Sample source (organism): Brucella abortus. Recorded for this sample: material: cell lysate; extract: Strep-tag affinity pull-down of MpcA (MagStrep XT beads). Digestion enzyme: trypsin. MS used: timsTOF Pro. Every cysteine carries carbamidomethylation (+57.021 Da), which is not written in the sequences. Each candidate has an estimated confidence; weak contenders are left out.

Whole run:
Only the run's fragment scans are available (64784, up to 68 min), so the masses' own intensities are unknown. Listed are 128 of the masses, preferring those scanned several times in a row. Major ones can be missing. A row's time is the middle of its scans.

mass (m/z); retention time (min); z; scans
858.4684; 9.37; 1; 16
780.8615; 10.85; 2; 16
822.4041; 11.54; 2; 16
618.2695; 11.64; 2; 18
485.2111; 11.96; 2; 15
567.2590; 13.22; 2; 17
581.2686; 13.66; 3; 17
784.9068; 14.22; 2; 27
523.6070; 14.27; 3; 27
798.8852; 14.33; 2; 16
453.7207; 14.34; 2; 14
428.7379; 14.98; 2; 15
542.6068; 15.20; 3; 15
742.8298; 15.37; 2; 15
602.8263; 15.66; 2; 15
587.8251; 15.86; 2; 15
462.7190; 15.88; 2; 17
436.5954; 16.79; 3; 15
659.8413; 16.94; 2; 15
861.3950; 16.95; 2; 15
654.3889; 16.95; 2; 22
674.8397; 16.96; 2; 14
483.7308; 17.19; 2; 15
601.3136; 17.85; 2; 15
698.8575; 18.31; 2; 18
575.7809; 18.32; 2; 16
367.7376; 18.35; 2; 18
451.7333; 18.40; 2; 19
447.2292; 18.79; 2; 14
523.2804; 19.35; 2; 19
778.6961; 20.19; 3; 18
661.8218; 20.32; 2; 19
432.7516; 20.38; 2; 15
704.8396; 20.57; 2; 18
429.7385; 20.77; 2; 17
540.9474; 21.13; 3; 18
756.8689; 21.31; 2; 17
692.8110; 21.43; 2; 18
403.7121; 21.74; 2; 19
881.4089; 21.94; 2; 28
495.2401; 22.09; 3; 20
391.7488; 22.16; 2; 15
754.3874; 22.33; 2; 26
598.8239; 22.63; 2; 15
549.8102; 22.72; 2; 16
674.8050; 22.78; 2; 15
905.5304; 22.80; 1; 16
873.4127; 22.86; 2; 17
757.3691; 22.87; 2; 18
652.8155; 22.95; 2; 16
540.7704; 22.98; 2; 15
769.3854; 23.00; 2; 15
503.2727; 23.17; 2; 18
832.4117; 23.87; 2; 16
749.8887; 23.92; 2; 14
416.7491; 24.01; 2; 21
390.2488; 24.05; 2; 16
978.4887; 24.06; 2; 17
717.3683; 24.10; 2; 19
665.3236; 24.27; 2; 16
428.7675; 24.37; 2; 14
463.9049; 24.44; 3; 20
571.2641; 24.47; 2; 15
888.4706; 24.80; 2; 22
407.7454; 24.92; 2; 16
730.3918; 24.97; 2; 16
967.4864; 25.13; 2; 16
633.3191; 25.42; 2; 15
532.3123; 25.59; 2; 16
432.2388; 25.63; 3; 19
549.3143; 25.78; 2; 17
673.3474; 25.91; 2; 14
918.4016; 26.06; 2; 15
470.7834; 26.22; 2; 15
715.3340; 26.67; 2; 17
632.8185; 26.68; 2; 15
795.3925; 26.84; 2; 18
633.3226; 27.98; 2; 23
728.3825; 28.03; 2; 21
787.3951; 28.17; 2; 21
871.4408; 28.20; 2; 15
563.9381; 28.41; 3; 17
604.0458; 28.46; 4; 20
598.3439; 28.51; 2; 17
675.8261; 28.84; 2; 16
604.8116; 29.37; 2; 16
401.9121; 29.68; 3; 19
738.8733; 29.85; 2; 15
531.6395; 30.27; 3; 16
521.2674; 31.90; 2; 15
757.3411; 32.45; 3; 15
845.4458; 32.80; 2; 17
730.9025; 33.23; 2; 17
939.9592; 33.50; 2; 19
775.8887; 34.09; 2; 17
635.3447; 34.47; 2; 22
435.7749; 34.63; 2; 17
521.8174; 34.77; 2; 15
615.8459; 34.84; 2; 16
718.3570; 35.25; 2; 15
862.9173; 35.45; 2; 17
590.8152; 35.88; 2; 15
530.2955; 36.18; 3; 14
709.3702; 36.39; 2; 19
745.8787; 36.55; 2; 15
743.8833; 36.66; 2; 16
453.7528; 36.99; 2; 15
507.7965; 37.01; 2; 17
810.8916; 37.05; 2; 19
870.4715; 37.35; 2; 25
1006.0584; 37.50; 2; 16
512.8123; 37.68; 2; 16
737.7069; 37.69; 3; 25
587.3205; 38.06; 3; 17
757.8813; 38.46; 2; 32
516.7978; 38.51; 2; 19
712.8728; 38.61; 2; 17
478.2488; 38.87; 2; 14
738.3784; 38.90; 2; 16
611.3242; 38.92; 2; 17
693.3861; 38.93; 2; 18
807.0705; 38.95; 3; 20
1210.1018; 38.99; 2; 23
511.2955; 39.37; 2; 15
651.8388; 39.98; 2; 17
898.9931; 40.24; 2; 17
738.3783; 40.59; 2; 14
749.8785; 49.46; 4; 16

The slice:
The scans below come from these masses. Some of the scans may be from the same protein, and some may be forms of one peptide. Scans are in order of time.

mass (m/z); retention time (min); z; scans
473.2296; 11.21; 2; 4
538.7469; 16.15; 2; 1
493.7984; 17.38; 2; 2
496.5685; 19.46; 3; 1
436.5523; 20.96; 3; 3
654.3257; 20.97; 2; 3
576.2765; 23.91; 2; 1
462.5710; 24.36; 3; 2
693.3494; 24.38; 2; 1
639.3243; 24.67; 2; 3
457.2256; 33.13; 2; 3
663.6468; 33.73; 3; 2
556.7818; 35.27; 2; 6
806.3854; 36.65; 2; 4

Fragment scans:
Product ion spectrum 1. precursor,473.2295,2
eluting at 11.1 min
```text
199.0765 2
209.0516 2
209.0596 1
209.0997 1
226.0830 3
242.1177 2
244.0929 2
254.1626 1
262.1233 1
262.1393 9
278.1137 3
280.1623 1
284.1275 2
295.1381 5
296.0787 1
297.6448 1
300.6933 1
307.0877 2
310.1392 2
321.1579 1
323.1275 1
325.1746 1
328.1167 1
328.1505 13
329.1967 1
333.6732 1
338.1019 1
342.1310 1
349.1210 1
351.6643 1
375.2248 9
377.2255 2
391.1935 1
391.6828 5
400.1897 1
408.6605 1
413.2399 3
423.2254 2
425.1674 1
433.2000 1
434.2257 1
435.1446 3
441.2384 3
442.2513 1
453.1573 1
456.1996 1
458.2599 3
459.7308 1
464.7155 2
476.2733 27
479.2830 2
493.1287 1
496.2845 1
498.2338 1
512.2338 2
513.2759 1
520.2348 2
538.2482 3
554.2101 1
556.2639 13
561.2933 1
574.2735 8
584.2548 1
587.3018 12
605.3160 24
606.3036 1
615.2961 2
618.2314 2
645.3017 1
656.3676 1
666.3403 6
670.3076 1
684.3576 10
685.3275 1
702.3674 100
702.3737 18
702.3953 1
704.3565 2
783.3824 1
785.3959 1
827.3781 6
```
Putative peptide: ENPETLDK (0.99)
Source protein: Serine--tRNA ligase (serS, Q57DM2)
Peaks accounted for: 702.3674 y6, 476.2733 y4, 605.3160 y5, 556.2639 PETLD internal, 328.1505 PET internal, 587.3018 y5-H2O, 684.3576 y6-H2O, 262.1393 y2, 375.2248 y3, 226.0830 b2-H2O, 441.2384 PETL internal, 458.2599 y4-H2O, 464.7155 prec-NH3²⁺, 310.1392 PET-H2O internal, 244.0929 b2, 554.2101 b5-NH3, 453.1573 b4-NH3

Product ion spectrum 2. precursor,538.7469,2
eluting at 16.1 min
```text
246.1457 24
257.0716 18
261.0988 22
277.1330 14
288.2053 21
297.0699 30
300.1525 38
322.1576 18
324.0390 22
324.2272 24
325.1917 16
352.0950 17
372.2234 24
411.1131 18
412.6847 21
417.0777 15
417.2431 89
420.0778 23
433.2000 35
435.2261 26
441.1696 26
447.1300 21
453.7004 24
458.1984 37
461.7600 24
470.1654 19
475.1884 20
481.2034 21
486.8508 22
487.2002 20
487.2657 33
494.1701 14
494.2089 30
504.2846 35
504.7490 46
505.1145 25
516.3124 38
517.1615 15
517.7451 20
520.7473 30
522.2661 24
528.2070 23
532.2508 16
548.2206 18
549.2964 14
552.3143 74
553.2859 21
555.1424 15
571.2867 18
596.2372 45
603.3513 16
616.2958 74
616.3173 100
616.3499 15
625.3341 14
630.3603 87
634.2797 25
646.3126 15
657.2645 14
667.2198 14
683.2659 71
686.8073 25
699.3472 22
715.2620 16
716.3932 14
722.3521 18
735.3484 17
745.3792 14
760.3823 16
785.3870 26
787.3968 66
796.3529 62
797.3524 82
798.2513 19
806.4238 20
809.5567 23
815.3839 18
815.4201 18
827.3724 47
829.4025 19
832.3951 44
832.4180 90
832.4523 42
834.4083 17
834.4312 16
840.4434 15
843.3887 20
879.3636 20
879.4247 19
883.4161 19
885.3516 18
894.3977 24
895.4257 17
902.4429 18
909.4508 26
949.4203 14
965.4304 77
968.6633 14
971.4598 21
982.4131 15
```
Putative peptide: DESDNVELR (0.90)
Source protein: Serine--tRNA ligase (serS, Q57DM2)
Peaks accounted for: 832.4180 y7, 417.2431 y3, 630.3603 y5, 516.3124 y4, 447.1300 b4, 288.2053 y2, 815.3839 y7-NH3, 885.3516 b8-NH3, 745.3792 y6

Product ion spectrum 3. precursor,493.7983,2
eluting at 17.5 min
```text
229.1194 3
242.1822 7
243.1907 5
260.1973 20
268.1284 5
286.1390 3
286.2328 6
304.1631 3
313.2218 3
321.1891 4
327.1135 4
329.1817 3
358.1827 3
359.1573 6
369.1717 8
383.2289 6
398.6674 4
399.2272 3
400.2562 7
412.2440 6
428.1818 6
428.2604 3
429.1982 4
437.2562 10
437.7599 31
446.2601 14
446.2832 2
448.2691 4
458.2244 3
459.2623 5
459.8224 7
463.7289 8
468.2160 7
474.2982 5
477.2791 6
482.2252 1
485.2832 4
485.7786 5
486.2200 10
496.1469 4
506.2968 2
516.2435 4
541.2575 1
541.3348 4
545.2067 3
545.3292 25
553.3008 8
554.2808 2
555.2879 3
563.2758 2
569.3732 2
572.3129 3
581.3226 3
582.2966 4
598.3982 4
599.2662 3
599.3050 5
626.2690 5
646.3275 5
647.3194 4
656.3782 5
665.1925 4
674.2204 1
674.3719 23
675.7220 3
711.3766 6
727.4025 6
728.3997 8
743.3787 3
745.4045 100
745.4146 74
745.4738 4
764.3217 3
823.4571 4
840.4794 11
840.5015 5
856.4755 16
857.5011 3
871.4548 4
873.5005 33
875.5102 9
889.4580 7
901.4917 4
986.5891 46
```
Putative peptide: LKAEVGELK (0.99)
Source protein: Serine--tRNA ligase (serS, Q57DM2)
Peaks accounted for: 745.4045 y7, 986.5891 prec, 873.5005 y8, 545.3292 y5, 674.3719 y6, 260.1973 y2, 856.4755 y8-NH3, 446.2601 y4, 840.4794 b8, 437.2562 y8²⁺, 242.1822 b2, 727.4025 b7, 268.1284 EVG-H2O internal, 485.2832 prec-NH3²⁺, 541.3348 b5, 823.4571 b8-NH3, 286.1390 EVG internal, 313.2218 b3, 329.1817 y6-NH3²⁺, 581.3226 b6-NH3

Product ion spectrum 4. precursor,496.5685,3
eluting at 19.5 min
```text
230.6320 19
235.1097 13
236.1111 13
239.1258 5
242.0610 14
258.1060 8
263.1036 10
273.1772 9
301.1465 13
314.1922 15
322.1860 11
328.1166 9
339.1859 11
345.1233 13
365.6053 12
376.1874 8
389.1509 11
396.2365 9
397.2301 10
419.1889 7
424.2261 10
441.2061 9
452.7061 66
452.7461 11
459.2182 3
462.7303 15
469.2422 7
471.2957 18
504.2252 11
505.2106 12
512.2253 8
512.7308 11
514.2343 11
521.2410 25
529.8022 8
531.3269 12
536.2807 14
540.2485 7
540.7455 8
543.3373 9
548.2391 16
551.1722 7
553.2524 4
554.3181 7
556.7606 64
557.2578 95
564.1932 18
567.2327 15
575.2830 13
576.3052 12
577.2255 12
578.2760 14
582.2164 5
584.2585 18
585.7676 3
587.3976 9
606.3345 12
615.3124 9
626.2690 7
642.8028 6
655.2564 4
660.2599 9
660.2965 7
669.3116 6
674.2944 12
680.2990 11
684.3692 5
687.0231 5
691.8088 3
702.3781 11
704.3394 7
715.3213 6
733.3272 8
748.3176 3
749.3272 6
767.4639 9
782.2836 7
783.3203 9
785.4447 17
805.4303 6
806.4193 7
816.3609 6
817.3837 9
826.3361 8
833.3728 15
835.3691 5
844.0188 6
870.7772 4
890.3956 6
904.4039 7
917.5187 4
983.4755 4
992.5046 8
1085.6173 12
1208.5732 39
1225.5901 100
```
Putative peptide: DFLAHAEEDERR (0.99)
Source protein: Serine--tRNA ligase (serS, Q57DM2)
Peaks accounted for: 1225.5901 y10, 452.7061 y7²⁺, 556.7606 y9²⁺, 1208.5732 y10-NH3, 521.2410 y8²⁺, 230.6320 y3²⁺, 548.2391 y9-NH3²⁺, 833.3728 y6, 314.1922 y2-NH3, 575.2830 y4, 235.1097 a2, 322.1860 LAH internal, 512.7308 y8-NH3²⁺, 263.1036 b2, 376.1874 b3, 512.2253 y8-H2O²⁺, 904.4039 y7, 704.3394 y5, 816.3609 y6-NH3

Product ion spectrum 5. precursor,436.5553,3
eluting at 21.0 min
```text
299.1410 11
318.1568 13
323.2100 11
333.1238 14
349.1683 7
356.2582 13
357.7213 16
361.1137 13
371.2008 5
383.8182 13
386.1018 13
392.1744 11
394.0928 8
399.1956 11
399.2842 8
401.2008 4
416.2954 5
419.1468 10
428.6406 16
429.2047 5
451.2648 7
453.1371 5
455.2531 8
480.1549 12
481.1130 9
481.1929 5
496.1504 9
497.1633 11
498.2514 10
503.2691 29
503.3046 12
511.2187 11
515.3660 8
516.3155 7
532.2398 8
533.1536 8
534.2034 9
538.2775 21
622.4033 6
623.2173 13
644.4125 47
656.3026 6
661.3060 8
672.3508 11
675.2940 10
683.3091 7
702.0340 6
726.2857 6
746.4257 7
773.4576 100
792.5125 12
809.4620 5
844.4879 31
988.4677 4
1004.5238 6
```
Putative peptide: MTACAEEVLKR (0.99)
Source protein: Serine--tRNA ligase (serS, Q57DM2)
Peaks accounted for: 773.4576 y6, 644.4125 y5, 844.4879 y7, 538.2775 y9²⁺, 333.1238 TAC internal, 515.3660 y4, 1004.5238 y8, 416.2954 y3

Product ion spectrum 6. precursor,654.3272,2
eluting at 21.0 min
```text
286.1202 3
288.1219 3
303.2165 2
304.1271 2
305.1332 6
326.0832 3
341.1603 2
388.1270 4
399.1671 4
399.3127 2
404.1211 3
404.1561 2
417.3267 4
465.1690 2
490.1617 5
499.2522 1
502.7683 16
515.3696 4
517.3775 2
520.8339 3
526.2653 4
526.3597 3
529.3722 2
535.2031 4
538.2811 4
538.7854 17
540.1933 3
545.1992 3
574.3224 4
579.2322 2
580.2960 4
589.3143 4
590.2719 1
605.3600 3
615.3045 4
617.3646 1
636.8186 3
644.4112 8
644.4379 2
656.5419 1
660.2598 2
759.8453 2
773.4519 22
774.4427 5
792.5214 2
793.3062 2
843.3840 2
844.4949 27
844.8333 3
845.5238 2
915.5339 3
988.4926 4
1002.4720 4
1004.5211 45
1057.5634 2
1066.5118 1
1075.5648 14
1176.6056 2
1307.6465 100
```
Same neutral mass as scan 5, in a different charge state and at about the same time. The peaks in common include that scan's y4, y5, y6, y7, y8 and y9²⁺.
Putative peptide: MTACAEEVLKR (0.99)
Source protein: Serine--tRNA ligase (serS, Q57DM2)
Peaks accounted for: 1307.6465 prec, 1004.5211 y8, 844.4949 y7, 773.4519 y6, 502.7683 y8²⁺, 1075.5648 y9, 644.4112 y5, 490.1617 CAEE internal, 538.2811 y9²⁺, 580.2960 y10-NH3²⁺, 535.2031 b5, 515.3696 y4, 286.1202 b3-H2O, 303.2165 y2, 304.1271 b3, 1057.5634 y9-H2O, 1176.6056 y10

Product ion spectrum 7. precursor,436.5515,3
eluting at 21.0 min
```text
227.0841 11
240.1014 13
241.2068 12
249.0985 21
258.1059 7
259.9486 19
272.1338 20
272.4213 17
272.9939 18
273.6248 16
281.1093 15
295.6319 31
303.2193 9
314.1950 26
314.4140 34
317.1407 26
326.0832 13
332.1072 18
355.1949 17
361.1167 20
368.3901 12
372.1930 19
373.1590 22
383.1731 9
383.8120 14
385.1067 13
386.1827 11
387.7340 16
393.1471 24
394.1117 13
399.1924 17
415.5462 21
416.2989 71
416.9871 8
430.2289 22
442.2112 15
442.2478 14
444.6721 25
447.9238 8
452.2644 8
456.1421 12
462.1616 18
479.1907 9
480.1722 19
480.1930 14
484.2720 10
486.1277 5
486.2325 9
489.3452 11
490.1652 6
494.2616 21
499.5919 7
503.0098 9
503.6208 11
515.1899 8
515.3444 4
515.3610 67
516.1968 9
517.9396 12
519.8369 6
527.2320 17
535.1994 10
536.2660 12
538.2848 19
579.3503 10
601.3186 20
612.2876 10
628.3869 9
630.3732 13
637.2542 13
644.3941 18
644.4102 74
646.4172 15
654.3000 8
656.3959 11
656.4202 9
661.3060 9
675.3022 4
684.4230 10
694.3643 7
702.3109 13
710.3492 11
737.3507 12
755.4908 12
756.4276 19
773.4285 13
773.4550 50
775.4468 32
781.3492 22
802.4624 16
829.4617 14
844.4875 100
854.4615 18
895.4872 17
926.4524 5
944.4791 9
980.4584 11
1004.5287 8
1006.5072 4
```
The same neutral mass as scan 6, at another charge and at about the same time. Recurring here: that scan's b5, y2, y4, y5, y6, y7, y8 and y9²⁺.
Putative peptide: MTACAEEVLKR (0.99)
Source protein: Serine--tRNA ligase (serS, Q57DM2)
Peaks accounted for: 844.4875 y7, 644.4102 y5, 416.2989 y3, 515.3610 y4, 773.4550 y6, 314.1950 y5-NH3²⁺, 361.1167 CAE internal, 538.2848 y9²⁺, 756.4276 y6-NH3, 535.1994 b5, 303.2193 y2, 1004.5287 y8, 490.1652 CAEE internal

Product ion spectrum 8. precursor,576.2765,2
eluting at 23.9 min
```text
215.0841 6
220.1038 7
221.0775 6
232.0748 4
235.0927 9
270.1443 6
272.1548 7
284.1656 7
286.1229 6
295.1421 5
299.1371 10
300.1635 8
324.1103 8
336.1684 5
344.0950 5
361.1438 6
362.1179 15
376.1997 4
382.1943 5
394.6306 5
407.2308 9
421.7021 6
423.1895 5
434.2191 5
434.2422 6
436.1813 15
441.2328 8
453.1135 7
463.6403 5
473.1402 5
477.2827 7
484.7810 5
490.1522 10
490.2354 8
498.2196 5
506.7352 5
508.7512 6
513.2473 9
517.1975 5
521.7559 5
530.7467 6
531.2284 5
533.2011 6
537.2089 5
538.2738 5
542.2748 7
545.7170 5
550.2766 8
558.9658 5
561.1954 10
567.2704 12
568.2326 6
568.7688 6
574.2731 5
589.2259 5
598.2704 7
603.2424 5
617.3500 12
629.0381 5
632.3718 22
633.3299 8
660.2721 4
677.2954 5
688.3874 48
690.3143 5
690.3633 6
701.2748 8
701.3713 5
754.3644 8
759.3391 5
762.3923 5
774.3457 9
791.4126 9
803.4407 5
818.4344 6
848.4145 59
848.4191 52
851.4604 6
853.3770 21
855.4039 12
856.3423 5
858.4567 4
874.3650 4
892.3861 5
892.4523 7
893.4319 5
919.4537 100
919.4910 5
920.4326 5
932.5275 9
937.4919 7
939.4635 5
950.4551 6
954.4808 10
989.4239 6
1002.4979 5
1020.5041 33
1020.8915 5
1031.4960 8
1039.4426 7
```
Against scan 7, this peptide measures about 156.09 Da lighter. Shifted by that mass: that scan's y6 to 617.3500 (y5 here), y7 to 688.3874 (y6 here), y8 to 848.4191 (y7 here).
Putative peptide: MTACAEEVLK (0.99)
Source protein: Serine--tRNA ligase (serS, Q57DM2)
Peaks accounted for: 919.4537 y8, 848.4191 y7, 688.3874 y6, 1020.5041 y9, 617.3500 y5, 567.2704 prec-H2O²⁺, 286.1229 b3-H2O, 215.0841 b2-H2O, 1002.4979 y9-H2O

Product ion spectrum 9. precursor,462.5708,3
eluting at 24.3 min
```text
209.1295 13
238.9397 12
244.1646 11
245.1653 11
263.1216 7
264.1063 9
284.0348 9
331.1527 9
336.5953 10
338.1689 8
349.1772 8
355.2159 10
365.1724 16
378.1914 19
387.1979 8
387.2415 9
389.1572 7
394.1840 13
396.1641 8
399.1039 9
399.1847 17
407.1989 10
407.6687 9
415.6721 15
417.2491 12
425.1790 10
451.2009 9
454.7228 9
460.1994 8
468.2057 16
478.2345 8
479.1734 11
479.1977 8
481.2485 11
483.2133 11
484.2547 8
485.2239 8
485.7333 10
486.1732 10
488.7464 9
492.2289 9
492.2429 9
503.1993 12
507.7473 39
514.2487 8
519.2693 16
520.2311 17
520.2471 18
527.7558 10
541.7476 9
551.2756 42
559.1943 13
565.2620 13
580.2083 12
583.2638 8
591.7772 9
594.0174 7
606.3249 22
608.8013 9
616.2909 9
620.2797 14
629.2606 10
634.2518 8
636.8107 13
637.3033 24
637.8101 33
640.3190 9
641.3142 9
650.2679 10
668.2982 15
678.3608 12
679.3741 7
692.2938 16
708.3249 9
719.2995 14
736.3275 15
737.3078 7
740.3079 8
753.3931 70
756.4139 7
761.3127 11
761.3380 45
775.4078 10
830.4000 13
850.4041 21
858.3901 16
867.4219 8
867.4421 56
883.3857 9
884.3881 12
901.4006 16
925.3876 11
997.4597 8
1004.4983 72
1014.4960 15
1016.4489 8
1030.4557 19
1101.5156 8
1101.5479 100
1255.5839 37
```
Putative peptide: IGNPHNFSFQPK (0.99)
Source protein: Serine--tRNA ligase (serS, Q57DM2)
Peaks accounted for: 1101.5479 y9, 1004.4983 y8, 753.3931 y6, 867.4421 y7, 551.2756 y9²⁺, 507.7473 b9²⁺, 1255.5839 y11-NH3, 606.3249 y5, 850.4041 y7-NH3, 519.2693 b5, 1014.4960 b9, 636.8107 y11²⁺, 244.1646 y2, 616.2909 b6-NH3, 583.2638 PHNFS internal, 867.4219 b8, 997.4597 b9-NH3

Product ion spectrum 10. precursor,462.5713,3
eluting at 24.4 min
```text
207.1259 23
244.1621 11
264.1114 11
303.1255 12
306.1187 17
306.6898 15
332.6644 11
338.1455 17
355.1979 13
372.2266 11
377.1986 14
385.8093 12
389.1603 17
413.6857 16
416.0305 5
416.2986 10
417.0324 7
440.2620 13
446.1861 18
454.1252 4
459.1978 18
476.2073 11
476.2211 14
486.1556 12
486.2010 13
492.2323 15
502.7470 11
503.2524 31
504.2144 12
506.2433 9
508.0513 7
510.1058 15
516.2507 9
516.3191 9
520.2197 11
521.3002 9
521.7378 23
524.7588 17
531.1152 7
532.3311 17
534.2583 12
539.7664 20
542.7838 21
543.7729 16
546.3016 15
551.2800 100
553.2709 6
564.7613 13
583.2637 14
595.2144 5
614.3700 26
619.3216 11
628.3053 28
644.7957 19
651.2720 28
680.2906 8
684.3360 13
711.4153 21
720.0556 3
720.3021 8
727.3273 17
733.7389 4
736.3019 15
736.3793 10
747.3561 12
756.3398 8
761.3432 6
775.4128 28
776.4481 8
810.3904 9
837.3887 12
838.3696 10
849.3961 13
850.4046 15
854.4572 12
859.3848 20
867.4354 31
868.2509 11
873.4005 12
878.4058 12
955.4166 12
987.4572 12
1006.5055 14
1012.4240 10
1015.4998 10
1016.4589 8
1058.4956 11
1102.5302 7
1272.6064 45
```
Same precursor as scan 9 and at about the same time. Recurring here: scan 9's y2, y7 and y9²⁺.
Putative peptide: IGNPHNFSFQPK (0.99)
Source protein: Serine--tRNA ligase (serS, Q57DM2)
Peaks accounted for: 551.2800 y9²⁺, 1272.6064 y11, 867.4354 y7, 628.3053 y11-NH3²⁺, 850.4046 y7-NH3, 377.1986 y6²⁺, 583.2637 PHNFS internal, 355.1979 y3-NH3, 849.3961 b8-H2O, 987.4572 y8-NH3, 244.1621 y2, 502.7470 y8²⁺, 372.2266 y3, 736.3793 y6-NH3

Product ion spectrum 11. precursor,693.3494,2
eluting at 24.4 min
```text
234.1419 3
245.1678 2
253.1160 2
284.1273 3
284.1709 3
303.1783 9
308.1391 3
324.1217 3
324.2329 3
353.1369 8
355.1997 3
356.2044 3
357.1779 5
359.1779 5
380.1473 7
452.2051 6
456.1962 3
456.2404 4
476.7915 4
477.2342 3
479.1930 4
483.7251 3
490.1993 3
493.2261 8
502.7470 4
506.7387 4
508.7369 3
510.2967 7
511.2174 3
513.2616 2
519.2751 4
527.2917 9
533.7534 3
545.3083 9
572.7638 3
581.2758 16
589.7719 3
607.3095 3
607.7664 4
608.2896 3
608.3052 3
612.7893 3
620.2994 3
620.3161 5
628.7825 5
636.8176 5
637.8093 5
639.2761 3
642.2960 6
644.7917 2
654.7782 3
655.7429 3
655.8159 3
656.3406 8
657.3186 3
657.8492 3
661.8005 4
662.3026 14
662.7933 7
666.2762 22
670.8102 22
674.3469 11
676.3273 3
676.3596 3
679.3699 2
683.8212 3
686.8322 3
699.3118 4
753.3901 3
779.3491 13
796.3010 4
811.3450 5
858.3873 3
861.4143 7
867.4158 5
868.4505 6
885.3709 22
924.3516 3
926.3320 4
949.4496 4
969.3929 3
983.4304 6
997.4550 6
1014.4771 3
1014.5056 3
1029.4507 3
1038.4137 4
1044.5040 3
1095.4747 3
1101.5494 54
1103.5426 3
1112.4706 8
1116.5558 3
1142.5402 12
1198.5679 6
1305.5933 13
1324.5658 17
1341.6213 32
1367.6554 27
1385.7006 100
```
Same neutral mass as scan 9, at another charge and at about the same time. Recurring here: that scan's b5, b8, b9, y6, y9 and y11²⁺.
Putative peptide: IGNPHNFSFQPK (0.99)
Source protein: Serine--tRNA ligase (serS, Q57DM2)
Peaks accounted for: 1385.7006 prec, 1101.5494 y9, 1142.5402 b10, 1198.5679 y10-NH3, 997.4550 b9-NH3, 636.8176 y11²⁺, 867.4158 b8, 502.7470 y8²⁺, 519.2751 b5, 608.3052 y10²⁺, 753.3901 y6, 355.1997 y3-NH3, 620.2994 b11²⁺, 1014.4771 b9

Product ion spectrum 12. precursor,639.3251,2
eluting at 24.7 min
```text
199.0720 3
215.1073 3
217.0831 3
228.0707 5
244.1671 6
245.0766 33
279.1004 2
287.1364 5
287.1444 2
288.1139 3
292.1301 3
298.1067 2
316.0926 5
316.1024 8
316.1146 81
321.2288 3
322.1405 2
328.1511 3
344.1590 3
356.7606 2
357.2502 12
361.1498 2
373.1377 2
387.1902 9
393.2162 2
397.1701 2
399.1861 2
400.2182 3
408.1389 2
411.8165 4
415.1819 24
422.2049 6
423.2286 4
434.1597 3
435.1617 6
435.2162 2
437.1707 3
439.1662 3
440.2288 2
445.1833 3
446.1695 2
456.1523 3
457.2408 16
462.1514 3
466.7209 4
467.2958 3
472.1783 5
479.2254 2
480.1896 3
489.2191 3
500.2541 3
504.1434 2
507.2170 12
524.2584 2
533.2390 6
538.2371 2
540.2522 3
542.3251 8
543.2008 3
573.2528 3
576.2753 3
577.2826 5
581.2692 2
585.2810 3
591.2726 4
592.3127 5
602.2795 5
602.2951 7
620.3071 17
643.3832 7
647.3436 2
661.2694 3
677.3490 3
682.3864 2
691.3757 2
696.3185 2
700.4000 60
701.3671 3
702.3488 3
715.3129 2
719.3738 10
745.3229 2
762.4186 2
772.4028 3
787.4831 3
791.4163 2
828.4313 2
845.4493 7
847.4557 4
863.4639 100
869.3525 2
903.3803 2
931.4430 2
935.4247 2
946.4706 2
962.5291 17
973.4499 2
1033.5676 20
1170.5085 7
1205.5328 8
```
Putative peptide: DEAVYGTGQLPK (0.99)
Source protein: Serine--tRNA ligase (serS, Q57DM2)
Peaks accounted for: 863.4639 y8, 316.1146 b3, 700.4000 y7, 245.0766 b2, 415.1819 b4, 1033.5676 y10, 962.5291 y9, 357.2502 y3, 387.1902 a4, 542.3251 y5, 845.4493 y8-H2O, 643.3832 y6, 244.1671 y2, 287.1364 TGQ internal, 423.2286 y8-H2O²⁺, 288.1139 a3, 400.2182 TGQL internal, 467.2958 y4-H2O, 344.1590 GTGQ internal, 217.0831 a2, 682.3864 y7-H2O, 397.1701 b4-H2O, 322.1405 YGT internal, 903.3803 b9-H2O, 298.1067 b3-H2O

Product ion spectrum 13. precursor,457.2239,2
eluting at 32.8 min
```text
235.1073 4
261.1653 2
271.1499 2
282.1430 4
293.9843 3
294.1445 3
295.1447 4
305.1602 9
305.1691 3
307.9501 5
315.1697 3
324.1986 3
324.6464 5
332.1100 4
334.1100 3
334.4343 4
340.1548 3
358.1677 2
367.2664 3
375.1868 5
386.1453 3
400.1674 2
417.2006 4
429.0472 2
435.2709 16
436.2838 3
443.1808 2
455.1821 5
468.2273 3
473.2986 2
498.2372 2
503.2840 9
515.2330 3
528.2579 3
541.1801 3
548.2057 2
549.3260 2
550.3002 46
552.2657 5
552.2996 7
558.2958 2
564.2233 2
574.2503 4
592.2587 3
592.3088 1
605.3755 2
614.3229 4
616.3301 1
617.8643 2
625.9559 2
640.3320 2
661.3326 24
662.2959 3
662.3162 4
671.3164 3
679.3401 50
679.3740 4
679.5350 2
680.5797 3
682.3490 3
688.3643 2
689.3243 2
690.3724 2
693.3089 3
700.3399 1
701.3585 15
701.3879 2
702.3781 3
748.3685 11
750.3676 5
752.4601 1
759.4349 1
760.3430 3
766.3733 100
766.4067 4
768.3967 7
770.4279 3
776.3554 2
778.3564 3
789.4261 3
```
Putative peptide: FSEDLFR (0.99)
Source protein: Serine--tRNA ligase (serS, Q57DM2)
Peaks accounted for: 766.3733 y6, 679.3401 y5, 550.3002 y4, 661.3326 y5-H2O, 435.2709 y3, 748.3685 y6-H2O, 305.1602 y2-NH3, 662.3162 y5-NH3, 332.1100 SED internal, 574.2503 b5-H2O, 235.1073 b2, 592.2587 b5

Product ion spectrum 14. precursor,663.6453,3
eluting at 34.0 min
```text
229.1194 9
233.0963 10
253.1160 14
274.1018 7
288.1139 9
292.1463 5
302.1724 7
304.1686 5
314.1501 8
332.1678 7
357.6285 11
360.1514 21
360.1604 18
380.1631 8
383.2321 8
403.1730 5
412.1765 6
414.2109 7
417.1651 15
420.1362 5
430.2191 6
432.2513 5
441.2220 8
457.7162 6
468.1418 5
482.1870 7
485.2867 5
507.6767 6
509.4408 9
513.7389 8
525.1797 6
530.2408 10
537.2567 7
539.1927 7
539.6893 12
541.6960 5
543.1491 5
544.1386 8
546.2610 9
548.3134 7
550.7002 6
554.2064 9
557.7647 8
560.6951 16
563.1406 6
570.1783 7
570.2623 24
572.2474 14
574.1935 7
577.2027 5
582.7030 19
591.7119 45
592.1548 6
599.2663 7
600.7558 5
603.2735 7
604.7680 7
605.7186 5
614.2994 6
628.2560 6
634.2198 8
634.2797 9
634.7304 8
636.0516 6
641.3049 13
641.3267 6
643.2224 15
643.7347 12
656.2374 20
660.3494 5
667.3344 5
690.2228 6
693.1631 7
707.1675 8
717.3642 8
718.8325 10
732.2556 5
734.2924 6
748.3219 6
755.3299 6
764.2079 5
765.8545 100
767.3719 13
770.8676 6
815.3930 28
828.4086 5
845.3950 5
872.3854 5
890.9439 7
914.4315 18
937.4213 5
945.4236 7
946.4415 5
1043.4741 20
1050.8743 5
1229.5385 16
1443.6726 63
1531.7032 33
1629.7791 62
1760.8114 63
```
Putative peptide: VEMVSITDAESSVAEHER (0.99)
Source protein: Serine--tRNA ligase (serS, Q57DM2)
Peaks accounted for: 765.8545 y14²⁺, 1443.6726 y13, 1760.8114 y16, 1629.7791 y15, 815.3930 y15²⁺, 570.2623 y4, 1043.4741 y9, 914.4315 y8, 360.1604 b3, 1229.5385 y11, 417.1651 TDAE internal, 641.3049 y5, 229.1194 b2, 546.2610 b5, 441.2220 y3, 557.7647 y10²⁺, 414.2109 y7²⁺, 302.1724 SIT internal, 332.1678 a3, 945.4236 y17²⁺, 457.7162 y8²⁺, 641.3267 b6-H2O, 872.3854 y16-NH3²⁺, 946.4415 b9

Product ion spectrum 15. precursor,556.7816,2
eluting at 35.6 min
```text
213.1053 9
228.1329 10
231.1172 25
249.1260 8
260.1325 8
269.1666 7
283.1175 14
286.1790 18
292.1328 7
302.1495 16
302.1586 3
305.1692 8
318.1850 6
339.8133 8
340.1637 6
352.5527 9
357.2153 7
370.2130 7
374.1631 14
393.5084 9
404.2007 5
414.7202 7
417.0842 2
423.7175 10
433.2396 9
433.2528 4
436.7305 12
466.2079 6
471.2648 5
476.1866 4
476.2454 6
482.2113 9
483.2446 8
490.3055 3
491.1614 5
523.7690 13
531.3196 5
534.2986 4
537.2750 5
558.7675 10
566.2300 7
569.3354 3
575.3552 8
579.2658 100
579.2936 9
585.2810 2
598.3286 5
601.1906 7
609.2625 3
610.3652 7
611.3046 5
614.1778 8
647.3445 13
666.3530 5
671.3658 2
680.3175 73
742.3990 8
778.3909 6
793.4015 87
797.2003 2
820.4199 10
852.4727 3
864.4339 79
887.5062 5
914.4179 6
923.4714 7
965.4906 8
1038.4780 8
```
Putative peptide: FTALTPCFR (0.99)
Source protein: Serine--tRNA ligase (serS, Q57DM2)
Peaks accounted for: 579.2658 y4, 793.4015 y6, 864.4339 y7, 680.3175 y5, 231.1172 b2-H2O, 302.1495 b3-H2O, 423.7175 y7-H2O²⁺, 433.2396 b4, 482.2113 y3, 483.2446 y8²⁺, 965.4906 y8, 249.1260 b2, 534.2986 b5

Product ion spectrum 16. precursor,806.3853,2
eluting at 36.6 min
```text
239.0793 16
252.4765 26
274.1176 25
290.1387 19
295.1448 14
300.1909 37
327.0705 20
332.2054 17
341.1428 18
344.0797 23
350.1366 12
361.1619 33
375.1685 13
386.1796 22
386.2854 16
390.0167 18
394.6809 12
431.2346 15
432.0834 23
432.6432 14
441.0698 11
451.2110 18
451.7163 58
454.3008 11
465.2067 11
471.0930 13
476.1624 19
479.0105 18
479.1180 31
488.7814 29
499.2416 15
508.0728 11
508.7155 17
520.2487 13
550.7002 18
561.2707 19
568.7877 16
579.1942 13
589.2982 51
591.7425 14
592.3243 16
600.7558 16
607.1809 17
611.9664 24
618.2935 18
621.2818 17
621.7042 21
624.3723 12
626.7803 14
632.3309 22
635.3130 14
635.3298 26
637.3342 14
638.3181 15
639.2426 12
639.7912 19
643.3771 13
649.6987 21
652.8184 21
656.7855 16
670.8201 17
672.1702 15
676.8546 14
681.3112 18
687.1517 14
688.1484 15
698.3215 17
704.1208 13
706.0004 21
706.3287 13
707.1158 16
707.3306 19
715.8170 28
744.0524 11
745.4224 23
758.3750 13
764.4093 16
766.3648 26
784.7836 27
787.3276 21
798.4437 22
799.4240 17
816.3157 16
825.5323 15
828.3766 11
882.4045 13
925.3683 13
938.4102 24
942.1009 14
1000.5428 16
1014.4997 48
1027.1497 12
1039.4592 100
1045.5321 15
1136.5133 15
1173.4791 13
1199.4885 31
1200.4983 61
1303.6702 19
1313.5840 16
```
Putative peptide: TVVLCTGDMGFGAQR (0.99)
Source protein: Serine--tRNA ligase (serS, Q57DM2)
Peaks accounted for: 1039.4592 y10, 300.1909 b3, 1199.4885 y11, 635.3298 y6, 766.3648 y7, 938.4102 y9, 561.2707 y5-NH3, 618.2935 y6-NH3, 656.7855 y12²⁺, 431.2346 y4, 706.3287 y13²⁺, 375.1685 y7-NH3²⁺

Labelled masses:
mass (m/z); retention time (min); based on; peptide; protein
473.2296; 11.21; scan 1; ENPETLDK; serS
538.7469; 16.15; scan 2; DESDNVELR; serS
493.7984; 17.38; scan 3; LKAEVGELK; serS
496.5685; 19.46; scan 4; DFLAHAEEDERR; serS
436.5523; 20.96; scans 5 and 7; MTACAEEVLKR; serS
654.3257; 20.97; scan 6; MTACAEEVLKR; serS
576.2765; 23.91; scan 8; MTACAEEVLK; serS
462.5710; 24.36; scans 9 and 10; IGNPHNFSFQPK; serS
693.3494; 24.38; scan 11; IGNPHNFSFQPK; serS
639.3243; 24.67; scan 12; DEAVYGTGQLPK; serS
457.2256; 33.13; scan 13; FSEDLFR; serS
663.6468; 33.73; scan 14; VEMVSITDAESSVAEHER; serS
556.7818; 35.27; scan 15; FTALTPCFR; serS
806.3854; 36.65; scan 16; TVVLCTGDMGFGAQR; serS

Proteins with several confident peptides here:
- Scans 1, 2, 3, 4, 5, 6, 7, 8, 9, 10, 11, 12, 13, 14, 15 and 16: 12 peptides of Serine--tRNA ligase (serS, Q57DM2). These scans cover residues 9-16, 73-93, 118-126, 128-139, 203-221, 254-262, 284-312 and 319-333 of its 427 residues.